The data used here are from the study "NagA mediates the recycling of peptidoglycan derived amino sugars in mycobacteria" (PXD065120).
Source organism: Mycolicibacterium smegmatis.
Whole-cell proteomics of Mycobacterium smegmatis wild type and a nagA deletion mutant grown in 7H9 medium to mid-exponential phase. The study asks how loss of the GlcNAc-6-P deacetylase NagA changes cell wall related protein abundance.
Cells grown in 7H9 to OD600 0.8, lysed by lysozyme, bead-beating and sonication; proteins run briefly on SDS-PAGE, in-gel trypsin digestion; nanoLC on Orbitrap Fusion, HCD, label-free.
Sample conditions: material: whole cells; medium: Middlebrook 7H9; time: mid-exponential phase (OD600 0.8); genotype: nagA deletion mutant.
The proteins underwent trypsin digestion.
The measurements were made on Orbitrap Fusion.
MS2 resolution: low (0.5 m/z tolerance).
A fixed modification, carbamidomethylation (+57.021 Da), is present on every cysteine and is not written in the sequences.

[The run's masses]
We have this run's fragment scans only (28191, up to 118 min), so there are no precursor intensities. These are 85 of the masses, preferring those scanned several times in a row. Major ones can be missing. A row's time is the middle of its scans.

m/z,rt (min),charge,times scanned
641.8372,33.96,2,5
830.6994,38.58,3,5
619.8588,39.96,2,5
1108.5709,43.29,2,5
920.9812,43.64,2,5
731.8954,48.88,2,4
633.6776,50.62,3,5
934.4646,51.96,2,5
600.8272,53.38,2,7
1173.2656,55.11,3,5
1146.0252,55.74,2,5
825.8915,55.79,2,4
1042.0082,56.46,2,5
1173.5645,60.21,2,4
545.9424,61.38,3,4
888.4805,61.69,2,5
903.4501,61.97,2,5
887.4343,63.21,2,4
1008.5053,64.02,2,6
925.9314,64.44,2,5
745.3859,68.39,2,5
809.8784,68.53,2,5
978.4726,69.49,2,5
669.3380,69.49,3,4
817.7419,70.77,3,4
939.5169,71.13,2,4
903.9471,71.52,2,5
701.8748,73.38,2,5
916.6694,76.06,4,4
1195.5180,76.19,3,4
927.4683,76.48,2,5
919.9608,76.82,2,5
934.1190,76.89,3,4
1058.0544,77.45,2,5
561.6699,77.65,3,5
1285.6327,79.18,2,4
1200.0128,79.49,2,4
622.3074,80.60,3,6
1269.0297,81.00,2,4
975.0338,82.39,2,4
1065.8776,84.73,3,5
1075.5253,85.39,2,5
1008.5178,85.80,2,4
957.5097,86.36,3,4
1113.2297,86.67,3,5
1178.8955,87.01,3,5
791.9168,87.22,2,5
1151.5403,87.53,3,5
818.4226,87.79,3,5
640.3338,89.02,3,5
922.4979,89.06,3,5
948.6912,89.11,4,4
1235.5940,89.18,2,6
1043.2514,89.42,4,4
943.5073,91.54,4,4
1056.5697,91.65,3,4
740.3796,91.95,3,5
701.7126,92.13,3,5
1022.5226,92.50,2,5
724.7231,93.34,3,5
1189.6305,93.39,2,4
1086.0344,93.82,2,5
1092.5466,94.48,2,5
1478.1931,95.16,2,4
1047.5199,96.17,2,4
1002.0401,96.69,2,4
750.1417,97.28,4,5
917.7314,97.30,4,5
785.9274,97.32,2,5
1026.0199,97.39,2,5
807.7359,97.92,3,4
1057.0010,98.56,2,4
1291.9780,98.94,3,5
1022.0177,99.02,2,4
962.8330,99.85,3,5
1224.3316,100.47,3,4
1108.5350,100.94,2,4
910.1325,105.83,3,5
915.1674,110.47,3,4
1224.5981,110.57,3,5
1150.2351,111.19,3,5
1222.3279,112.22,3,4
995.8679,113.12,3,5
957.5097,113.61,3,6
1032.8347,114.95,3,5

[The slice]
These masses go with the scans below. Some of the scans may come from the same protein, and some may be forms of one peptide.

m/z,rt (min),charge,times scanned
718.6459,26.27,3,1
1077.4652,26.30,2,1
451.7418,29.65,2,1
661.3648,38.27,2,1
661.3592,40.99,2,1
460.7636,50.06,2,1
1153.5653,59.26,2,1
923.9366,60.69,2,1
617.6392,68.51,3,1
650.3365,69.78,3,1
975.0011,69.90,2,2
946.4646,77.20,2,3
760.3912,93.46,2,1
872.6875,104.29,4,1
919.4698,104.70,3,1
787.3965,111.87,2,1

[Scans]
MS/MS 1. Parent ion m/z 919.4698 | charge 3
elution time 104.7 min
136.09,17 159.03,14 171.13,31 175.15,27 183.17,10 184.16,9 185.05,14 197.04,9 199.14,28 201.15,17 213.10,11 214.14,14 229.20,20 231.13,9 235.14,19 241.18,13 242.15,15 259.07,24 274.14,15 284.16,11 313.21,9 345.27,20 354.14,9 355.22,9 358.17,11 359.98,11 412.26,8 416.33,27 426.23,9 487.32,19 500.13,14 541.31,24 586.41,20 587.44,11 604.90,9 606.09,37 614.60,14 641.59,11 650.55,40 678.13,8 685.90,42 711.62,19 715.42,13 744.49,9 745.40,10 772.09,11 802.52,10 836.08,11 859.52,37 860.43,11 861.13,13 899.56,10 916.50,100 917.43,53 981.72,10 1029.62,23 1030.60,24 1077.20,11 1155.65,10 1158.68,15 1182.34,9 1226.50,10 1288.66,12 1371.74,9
Proposed peptide: VVLGDLNSEATEAAVEELGGSEVAAAVR
Chance of being right: 99%
Competing matches: none
Peak assignments:
916.50: y10
917.43: y10 iso1
685.90: b14^2+
650.55: b13^2+
859.52: y9
171.13: a2
199.14: b2
175.15: y1
416.33: y4
1029.62: y11
586.41: y6
345.27: y3
487.32: y5
1158.68: y12
274.14: y2
715.42: y7
1077.20: b22-H2O^2+
860.43: y9 iso1
802.52: y8
899.56: a9 or y10-NH3

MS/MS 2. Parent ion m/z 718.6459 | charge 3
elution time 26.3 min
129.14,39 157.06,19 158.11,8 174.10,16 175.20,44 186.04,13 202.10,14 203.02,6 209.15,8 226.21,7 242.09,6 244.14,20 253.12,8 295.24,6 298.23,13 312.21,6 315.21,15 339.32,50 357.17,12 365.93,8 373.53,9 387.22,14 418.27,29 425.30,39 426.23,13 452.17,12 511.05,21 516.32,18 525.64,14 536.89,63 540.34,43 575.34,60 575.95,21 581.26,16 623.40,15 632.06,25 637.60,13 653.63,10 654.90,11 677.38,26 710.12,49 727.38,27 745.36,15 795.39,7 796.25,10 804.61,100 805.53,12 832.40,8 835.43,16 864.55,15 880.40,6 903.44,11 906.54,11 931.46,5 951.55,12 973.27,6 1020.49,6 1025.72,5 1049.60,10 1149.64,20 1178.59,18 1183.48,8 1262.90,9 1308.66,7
Proposed peptide: NSDDDPRFDNDSVHDIHR
Chance of being right: 90%
Competing matches: none
Peak assignments:
804.61: y13^2+
536.89: y13^3+
575.34: y14^3+
339.32: y5^2+
175.20: y1
540.34: y4
425.30: y3
677.38: y5
157.06: y1-H2O or y2^2+
174.10: a2
202.10: b2
426.23: y3 iso1
795.39: y13-H2O^2+
295.24: y2-NH3
312.21: y2
1020.49: y17^2+

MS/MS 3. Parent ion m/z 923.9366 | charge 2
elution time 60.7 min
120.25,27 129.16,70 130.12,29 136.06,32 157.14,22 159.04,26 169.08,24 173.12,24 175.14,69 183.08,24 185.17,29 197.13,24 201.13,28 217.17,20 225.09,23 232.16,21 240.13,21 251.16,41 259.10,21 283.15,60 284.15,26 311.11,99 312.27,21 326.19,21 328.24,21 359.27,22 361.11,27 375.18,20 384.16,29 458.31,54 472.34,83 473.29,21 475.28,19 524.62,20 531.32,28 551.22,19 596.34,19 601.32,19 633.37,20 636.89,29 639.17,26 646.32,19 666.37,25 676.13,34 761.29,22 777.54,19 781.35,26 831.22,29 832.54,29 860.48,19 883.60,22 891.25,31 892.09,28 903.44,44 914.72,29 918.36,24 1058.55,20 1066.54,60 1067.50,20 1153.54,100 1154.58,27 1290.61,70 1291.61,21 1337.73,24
Proposed peptide: FYFVHSYAAQQWSGR
Chance of being right: 99%
Competing matches: none
Peak assignments:
1153.54: y10
311.11: b2
1290.61: y11
175.14: y1
1066.54: y9
283.15: a2
458.31: b3
903.44: y8
136.06: imm. Y
832.54: y7
1154.58: y10 iso1
159.04: imm. W
781.35: b6
666.37: a5
761.29: y6
157.14: y1-H2O
1291.61: y11 iso1
232.16: y2
1058.55: a9
1067.50: y9 iso1
633.37: y5

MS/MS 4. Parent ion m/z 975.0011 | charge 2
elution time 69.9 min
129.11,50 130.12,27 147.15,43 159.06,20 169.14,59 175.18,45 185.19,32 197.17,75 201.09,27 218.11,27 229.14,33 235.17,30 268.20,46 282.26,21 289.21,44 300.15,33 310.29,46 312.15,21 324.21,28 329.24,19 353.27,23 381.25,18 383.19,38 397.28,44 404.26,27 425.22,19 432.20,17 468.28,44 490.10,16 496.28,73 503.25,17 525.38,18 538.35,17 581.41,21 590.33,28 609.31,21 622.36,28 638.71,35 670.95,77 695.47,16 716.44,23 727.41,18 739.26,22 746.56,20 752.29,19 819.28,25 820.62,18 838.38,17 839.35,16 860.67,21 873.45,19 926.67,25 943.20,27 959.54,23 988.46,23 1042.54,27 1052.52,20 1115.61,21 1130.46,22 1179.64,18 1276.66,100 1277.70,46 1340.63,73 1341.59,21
Proposed peptide: LDAPVIPHM[Oxidation]GWNVVDAAK
Chance of being right: 99%
Competing matches: none
Peak assignments:
670.95: y12^2+
496.28: b5
1340.63: y12
129.11: y1-H2O
468.28: a5
397.28: b4
289.21: y3
147.15: y1
300.15: b3
229.14: b2
622.36: y11^2+
201.09: a2 or y2-NH3
218.11: y2
404.26: y4
959.54: y9
716.44: y7
1341.59: y12 iso1
609.31: b6
581.41: a6
282.26: b3-H2O
159.06: imm. W
727.41: y13^2+
503.25: y5

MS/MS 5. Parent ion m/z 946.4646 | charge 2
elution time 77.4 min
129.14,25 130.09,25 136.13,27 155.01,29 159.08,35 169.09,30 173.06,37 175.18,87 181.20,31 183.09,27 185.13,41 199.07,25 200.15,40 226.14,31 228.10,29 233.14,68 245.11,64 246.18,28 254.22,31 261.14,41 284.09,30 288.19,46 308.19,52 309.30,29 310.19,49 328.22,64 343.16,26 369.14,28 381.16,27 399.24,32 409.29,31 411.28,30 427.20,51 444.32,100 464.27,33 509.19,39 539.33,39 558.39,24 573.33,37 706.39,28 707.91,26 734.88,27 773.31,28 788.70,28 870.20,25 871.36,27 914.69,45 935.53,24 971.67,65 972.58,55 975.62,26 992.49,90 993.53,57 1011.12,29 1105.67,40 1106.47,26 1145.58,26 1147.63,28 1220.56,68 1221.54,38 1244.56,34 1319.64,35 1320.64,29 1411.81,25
Proposed peptide: M[Oxidation]PTVQVDIGYITNPGDR
Chance of being right: 99%
Competing matches: none
Peak assignments:
444.32: y4
992.49: y9
175.18: y1
1220.56: y11
328.22: b3-H2O
245.11: b2
993.53: y9 iso1
427.20: b4-H2O
1105.67: y10
1221.54: y11 iso1
573.33: b5
1319.64: y12
1320.64: y12 iso1
228.10: b2-NH3
136.13: imm. Y
935.53: y8
558.39: y5

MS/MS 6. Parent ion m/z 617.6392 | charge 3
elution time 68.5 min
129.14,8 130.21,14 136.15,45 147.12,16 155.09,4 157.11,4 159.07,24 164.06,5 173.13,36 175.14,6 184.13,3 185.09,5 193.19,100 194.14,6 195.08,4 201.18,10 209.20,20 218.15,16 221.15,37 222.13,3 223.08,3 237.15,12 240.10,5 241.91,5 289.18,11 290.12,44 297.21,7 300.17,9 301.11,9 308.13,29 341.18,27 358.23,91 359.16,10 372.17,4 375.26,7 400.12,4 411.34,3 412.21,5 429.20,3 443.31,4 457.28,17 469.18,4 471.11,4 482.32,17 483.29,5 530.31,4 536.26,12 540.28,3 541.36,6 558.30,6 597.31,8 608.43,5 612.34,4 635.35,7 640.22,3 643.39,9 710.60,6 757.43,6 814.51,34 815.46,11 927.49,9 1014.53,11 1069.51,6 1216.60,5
Proposed peptide: HVALDVFDDELDHAVR
Chance of being right: 99%
Competing matches: none
Peak assignments:
290.12: b3-H2O
173.13: y3^2+
308.13: b3
209.20: a2
482.32: y4
536.26: b5
237.15: b2
597.31: y5
635.35: b6
1069.51: y9
175.14: y1
1216.60: y10
483.29: y4 iso1
157.11: y1-H2O

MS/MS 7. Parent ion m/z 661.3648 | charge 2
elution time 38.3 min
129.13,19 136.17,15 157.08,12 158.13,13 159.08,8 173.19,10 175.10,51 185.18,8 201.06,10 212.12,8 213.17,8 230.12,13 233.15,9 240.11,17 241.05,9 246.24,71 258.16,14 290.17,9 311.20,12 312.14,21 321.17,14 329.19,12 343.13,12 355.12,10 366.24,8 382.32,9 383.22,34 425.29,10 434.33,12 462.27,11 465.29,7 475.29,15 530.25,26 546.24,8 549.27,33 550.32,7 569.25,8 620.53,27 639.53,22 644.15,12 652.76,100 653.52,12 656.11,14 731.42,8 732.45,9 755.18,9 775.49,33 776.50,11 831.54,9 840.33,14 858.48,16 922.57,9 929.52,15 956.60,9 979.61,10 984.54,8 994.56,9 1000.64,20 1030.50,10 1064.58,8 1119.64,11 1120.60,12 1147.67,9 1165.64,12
Proposed peptide: RGEGIGLTTVYR
Chance of being right: 99%
Competing matches: none
Peak assignments:
652.76: prec-H2O^2+
175.10: y1
383.22: b4-NH3
639.53: y5
129.13: a1
136.17: imm. Y
321.17: y2-NH3
158.13: y1-NH3
343.13: b3
1165.64: y11
157.08: y1-H2O
979.61: y9
922.57: y8
1147.67: b11
382.32: b4-H2O
984.54: b10

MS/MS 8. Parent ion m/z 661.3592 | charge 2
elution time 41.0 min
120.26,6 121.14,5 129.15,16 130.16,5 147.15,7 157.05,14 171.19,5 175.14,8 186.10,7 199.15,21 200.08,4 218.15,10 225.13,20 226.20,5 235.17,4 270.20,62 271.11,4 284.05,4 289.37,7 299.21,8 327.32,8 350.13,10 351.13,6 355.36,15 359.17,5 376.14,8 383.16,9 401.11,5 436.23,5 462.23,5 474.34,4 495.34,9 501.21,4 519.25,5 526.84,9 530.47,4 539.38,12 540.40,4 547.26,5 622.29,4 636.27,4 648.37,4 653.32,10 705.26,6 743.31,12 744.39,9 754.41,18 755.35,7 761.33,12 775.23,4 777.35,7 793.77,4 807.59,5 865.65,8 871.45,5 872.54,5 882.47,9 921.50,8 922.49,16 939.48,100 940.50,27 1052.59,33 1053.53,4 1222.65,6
Proposed peptide: VGLIGQTNYSAAK
Chance of being right: 99%
Competing matches: none
Peak assignments:
939.48: y9
270.20: b3
1052.59: y10
940.50: y9 iso1
754.41: y7
129.15: a2 or y1-H2O
922.49: y9-NH3
355.36: a4
157.05: b2
539.38: y5
218.15: y2
653.32: y6
882.47: y8
383.16: b4
526.84: y10^2+
376.14: y4
327.32: y6^2+
921.50: y9-H2O
147.15: y1
755.35: y7 iso1
1222.65: y12
359.17: y4-NH3
636.27: y6-NH3
1053.53: y10 iso1

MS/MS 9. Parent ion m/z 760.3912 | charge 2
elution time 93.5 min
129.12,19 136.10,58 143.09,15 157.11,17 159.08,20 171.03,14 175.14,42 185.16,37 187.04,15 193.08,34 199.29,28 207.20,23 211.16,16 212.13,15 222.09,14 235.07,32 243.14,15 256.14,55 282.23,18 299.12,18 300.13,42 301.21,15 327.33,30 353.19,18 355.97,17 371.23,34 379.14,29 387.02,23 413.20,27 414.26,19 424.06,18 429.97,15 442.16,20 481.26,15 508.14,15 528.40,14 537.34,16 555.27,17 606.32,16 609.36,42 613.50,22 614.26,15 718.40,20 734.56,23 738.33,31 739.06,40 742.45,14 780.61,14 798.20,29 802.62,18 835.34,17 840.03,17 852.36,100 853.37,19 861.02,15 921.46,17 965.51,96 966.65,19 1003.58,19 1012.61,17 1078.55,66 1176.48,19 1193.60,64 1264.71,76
Proposed peptide: AAIADLLNETEGFR
Chance of being right: 99%
Competing matches: none
Peak assignments:
852.36: y7
965.51: y8
1264.71: y11
1078.55: y9
1193.60: y10
256.14: b3
609.36: y5
175.14: y1
738.33: y6
327.33: b4
379.14: y3
442.16: b5
853.37: y7 iso1
966.65: y8 iso1
835.34: y7-NH3
1012.61: b10
157.11: y1-H2O
555.27: b6
537.34: b6-H2O
143.09: b2
508.14: y4

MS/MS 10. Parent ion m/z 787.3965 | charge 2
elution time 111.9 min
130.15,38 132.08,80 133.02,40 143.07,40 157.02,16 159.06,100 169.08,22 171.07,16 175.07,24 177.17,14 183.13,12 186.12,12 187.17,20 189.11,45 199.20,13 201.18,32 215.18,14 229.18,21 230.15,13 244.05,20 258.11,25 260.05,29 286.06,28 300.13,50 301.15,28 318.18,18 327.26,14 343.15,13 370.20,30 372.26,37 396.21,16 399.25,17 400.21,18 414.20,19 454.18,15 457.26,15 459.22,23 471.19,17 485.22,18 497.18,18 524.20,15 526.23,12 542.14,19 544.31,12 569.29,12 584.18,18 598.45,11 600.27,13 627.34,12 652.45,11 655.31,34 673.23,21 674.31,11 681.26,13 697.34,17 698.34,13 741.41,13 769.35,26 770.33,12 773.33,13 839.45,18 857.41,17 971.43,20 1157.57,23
Proposed peptide: SGDAGATLLANWVEGL
Chance of being right: 99%
Competing matches: none
Peak assignments:
159.06: imm. W
132.08: y1
300.13: y3-H2O
189.11: y2
655.31: b8-H2O
370.20: b5-H2O
260.05: b3
1157.57: b12
459.22: b6
673.23: b8
971.43: b11
542.14: b7-H2O
318.18: y3
839.45: b10-H2O
399.25: y4-H2O
857.41: b10
171.07: y2-H2O
674.31: b8 iso1

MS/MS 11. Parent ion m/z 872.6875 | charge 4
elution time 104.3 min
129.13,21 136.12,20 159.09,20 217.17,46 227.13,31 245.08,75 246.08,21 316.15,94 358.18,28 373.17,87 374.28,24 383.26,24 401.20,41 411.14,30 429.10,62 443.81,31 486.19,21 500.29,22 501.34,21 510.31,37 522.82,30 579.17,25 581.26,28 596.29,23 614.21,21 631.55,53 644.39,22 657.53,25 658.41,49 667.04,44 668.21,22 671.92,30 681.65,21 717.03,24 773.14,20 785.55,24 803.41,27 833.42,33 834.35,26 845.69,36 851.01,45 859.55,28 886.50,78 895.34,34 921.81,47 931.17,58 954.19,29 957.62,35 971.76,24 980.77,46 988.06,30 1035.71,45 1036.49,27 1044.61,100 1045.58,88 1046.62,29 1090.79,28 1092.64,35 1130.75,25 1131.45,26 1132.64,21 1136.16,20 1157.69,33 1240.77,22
Proposed peptide: EDALVTWATHHVPFIAAVEDGALSATQFHPEK
Chance of being right: 99%
Competing matches: none
Peak assignments:
1044.61: y9 or b19^2+
316.15: b3
373.17: y3
886.50: y7 or b8
245.08: b2
429.10: b4
631.55: b11^2+
217.17: a2
1035.71: b19-H2O^2+
510.31: y4
957.62: y8
895.34: b16^2+
1157.69: y10
227.13: b2-H2O
443.81: y7^2+ or b8^2+
522.82: y9^2+
411.14: b4-H2O
954.19: y26^3+
859.55: b15^2+
1130.75: b21^2+
657.53: y5
785.55: y6
374.28: y3 iso1
500.29: a5
129.13: y1-H2O
159.09: imm. W

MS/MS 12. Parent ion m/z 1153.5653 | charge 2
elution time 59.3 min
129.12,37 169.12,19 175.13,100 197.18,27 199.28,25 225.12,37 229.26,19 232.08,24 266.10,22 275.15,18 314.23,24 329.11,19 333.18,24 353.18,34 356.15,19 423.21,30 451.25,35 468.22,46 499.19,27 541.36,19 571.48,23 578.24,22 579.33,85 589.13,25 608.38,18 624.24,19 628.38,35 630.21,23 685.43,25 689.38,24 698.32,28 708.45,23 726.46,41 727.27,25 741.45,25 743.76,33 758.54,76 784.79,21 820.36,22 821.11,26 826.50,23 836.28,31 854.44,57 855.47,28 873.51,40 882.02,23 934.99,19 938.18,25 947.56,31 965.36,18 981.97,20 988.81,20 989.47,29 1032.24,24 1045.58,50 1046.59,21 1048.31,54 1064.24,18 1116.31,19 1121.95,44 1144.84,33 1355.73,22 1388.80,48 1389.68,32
Proposed peptide: ILSHQFGAPM[Oxidation]YGDDVATLQAR
Chance of being right: 99%
Competing matches: none
Peak assignments:
175.13: y1
579.33: b5
758.54: y7
854.44: b8
1045.58: y10
726.46: b6
873.51: y8
451.25: b4
1144.84: prec-H2O^2+
698.32: a6
199.28: a2
741.45: y7-NH3
727.27: b6 iso1
314.23: b3
826.50: a8
708.45: b6-H2O
1355.73: y12
1046.59: y10 iso1
356.15: y3-H2O

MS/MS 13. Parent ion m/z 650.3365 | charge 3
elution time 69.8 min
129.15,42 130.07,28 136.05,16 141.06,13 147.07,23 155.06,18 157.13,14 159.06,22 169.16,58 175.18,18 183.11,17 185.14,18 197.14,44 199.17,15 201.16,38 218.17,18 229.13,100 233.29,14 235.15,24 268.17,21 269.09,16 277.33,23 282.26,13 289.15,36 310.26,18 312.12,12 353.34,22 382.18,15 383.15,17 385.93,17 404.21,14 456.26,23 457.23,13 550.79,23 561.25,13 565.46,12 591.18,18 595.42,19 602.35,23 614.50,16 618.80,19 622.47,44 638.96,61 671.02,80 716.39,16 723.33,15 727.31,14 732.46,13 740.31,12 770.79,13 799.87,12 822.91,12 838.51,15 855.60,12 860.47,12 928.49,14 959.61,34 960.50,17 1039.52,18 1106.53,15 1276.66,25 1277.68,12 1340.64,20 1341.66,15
Same neutral mass as scan 4, at another charge and at about the same time. Recurring here: that scan's y3, y4, y7, y9, y11^2+, y12, y12^2+ and y13^2+.
Proposed peptide: LDAPVIPHM[Oxidation]GWNVVDAAK
Chance of being right: 99%
Competing matches: none
Peak assignments:
229.13: b2
671.02: y12^2+
622.47: y11^2+
129.15: y1-H2O
201.16: a2
289.15: y3
959.61: y9
147.07: y1
602.35: y6
550.79: y15^3+
159.06: imm. W
1340.64: y12
218.17: y2
960.50: y9 iso1
716.39: y7
1341.66: y12 iso1
1106.53: y10
404.21: y4
727.31: y13^2+

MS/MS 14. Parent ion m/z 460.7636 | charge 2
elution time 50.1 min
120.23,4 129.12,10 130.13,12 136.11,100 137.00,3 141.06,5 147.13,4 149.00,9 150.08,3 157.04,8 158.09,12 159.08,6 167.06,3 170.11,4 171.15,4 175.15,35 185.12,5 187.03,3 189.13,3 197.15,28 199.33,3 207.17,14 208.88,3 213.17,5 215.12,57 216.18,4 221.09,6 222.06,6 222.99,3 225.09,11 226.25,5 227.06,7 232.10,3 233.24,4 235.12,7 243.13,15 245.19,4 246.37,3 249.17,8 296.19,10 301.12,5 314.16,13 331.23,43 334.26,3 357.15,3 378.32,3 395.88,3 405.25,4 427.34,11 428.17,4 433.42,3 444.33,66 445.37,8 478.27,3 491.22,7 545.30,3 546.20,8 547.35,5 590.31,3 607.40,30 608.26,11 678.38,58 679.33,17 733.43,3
Proposed peptide: ELAYLGVR
Chance of being right: 99%
Competing matches: none
Peak assignments:
136.11: imm. Y
444.33: y4
678.38: y6
215.12: a2
331.23: y3
175.15: y1
607.40: y5
679.33: y6 iso1
243.13: b2
314.16: b3
158.09: y1-NH3
427.34: y4-NH3
225.09: b2-H2O
608.26: y5 iso1
296.19: b3-H2O
157.04: y1-H2O
445.37: y4 iso1
428.17: y4-NH3 iso1

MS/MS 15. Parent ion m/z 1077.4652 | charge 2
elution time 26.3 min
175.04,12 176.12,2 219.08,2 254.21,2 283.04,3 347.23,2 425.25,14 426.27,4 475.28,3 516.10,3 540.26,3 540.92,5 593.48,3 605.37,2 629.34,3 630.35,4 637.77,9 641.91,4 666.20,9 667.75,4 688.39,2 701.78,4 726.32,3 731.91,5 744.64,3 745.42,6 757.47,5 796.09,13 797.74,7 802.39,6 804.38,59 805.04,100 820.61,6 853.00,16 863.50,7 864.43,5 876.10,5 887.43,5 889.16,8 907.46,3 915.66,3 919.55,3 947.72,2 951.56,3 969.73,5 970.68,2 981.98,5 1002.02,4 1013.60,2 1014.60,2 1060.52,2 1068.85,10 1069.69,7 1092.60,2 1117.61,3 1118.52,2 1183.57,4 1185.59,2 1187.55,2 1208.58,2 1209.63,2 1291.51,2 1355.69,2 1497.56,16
The same neutral mass as scan 2, in a different charge state and at about the same time. Recurring here: scan 2's y1, y3, y4 and y13^2+.
Proposed peptide: NSDDDPRFDNDSVHDIHR
Chance of being right: 90%
Competing matches: none
Peak assignments:
804.38: y13^2+
853.00: y14-H2O^2+
425.25: y3
175.04: y1
863.50: y7
426.27: y3 iso1
540.26: y4
1291.51: b11
1092.60: y9

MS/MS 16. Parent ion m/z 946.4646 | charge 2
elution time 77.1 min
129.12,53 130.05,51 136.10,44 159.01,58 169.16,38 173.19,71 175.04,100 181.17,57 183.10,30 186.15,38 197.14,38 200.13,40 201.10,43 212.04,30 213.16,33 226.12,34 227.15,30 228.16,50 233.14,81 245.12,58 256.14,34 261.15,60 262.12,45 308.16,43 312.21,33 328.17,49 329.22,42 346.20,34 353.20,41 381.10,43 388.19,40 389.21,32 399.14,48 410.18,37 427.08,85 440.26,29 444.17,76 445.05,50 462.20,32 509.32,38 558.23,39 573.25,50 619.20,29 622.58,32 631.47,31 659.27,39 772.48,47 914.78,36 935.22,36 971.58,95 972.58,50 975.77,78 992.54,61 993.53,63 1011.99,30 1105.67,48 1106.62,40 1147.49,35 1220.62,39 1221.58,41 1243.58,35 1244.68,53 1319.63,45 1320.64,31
The same precursor as scan 5 and at about the same time. Recurring here: that scan's y1, y4, y5, y8, y9, y10, y11 and y12.
Proposed peptide: M[Oxidation]PTVQVDIGYITNPGDR
Chance of being right: 99%
Competing matches: none
Peak assignments:
175.04: y1
444.17: y4
992.54: y9
245.12: b2
573.25: b5
328.17: b3-H2O
1105.67: y10
772.48: y7
1319.63: y12
136.10: imm. Y
1106.62: y10 iso1
659.27: y6
558.23: y5
1220.62: y11
935.22: y8
346.20: b3
1320.64: y12 iso1

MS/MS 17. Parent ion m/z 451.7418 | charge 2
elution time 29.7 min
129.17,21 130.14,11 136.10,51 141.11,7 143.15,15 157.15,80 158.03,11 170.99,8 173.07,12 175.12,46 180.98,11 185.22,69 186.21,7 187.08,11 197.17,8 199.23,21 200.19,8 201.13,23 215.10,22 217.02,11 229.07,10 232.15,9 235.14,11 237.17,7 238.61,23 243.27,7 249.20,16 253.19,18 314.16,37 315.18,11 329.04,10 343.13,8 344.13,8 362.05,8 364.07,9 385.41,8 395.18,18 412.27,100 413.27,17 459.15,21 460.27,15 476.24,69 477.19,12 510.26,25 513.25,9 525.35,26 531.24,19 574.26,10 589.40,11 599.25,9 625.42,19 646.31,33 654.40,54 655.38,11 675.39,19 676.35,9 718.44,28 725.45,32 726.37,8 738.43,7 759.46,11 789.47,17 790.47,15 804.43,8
Proposed peptide: LAEIPM[Oxidation]GR
Chance of being right: 99%
Competing matches: none
Peak assignments:
157.15: a2
185.22: b2
476.24: y4
175.12: y1
314.16: b3
718.44: y6
238.61: y4^2+
789.47: y7
477.19: y4 iso1
589.40: y5
232.15: y2

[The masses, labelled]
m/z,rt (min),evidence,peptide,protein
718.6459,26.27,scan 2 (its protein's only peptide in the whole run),NSDDDPRFDNDSVHDIHR,Alpha-glucosidase (I7GCQ5) (rests on one peptide)
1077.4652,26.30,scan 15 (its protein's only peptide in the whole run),NSDDDPRFDNDSVHDIHR,Alpha-glucosidase (I7GCQ5) (rests on one peptide)
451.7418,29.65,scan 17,LAEIPM[Oxidation]GR,fabG2
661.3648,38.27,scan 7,RGEGIGLTTVYR,Ferric uptake regulation protein (A0R0S1)
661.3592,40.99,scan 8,VGLIGQTNYSAAK,fabG2
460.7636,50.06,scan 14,ELAYLGVR,fabG2
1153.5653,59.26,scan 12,ILSHQFGAPM[Oxidation]YGDDVATLQAR,MurNAc-LAA domain-containing protein (I7FPF9)
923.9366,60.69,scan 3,FYFVHSYAAQQWSGR,hisH
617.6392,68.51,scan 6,HVALDVFDDELDHAVR,MurNAc-LAA domain-containing protein (I7FPF9)
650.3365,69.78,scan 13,LDAPVIPHM[Oxidation]GWNVVDAAK,hisH
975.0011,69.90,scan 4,LDAPVIPHM[Oxidation]GWNVVDAAK,hisH
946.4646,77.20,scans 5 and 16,M[Oxidation]PTVQVDIGYITNPGDR,MurNAc-LAA domain-containing protein (I7FPF9)
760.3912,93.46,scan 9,AAIADLLNETEGFR,Ferric uptake regulation protein (A0R0S1)
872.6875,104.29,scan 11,EDALVTWATHHVPFIAAVEDGALSATQFHPEK,hisH
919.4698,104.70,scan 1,VVLGDLNSEATEAAVEELGGSEVAAAVR,fabG2
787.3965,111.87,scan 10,SGDAGATLLANWVEGL,hisH

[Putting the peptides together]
- Scans 1, 8, 14 and 17: 4 peptides of 3-oxoacyl-acyl-carrier protein reductase fabG2 (fabG2, I7G7I4). These scans cover residues 33-60, 146-158, 171-178 and 204-211 of its 246 residues.
- Scans 3, 4, 10, 11 and 13: 4 peptides of Imidazole glycerol phosphate synthase subunit HisH (hisH, I7FDK3). These scans cover residues 112-129 and 143-205 of its 205 residues.
- Scans 5, 6, 12 and 16: 3 peptides of MurNAc-LAA domain-containing protein (MSMEI_6744, I7FPF9). These scans cover residues 48-63, 96-116 and 335-351 of its 406 residues.
- Scans 7 and 9: 2 peptides of Ferric uptake regulation protein (MSMEG_4487, A0R0S1). These scans cover residues 12-25 and 37-48 of its 136 residues.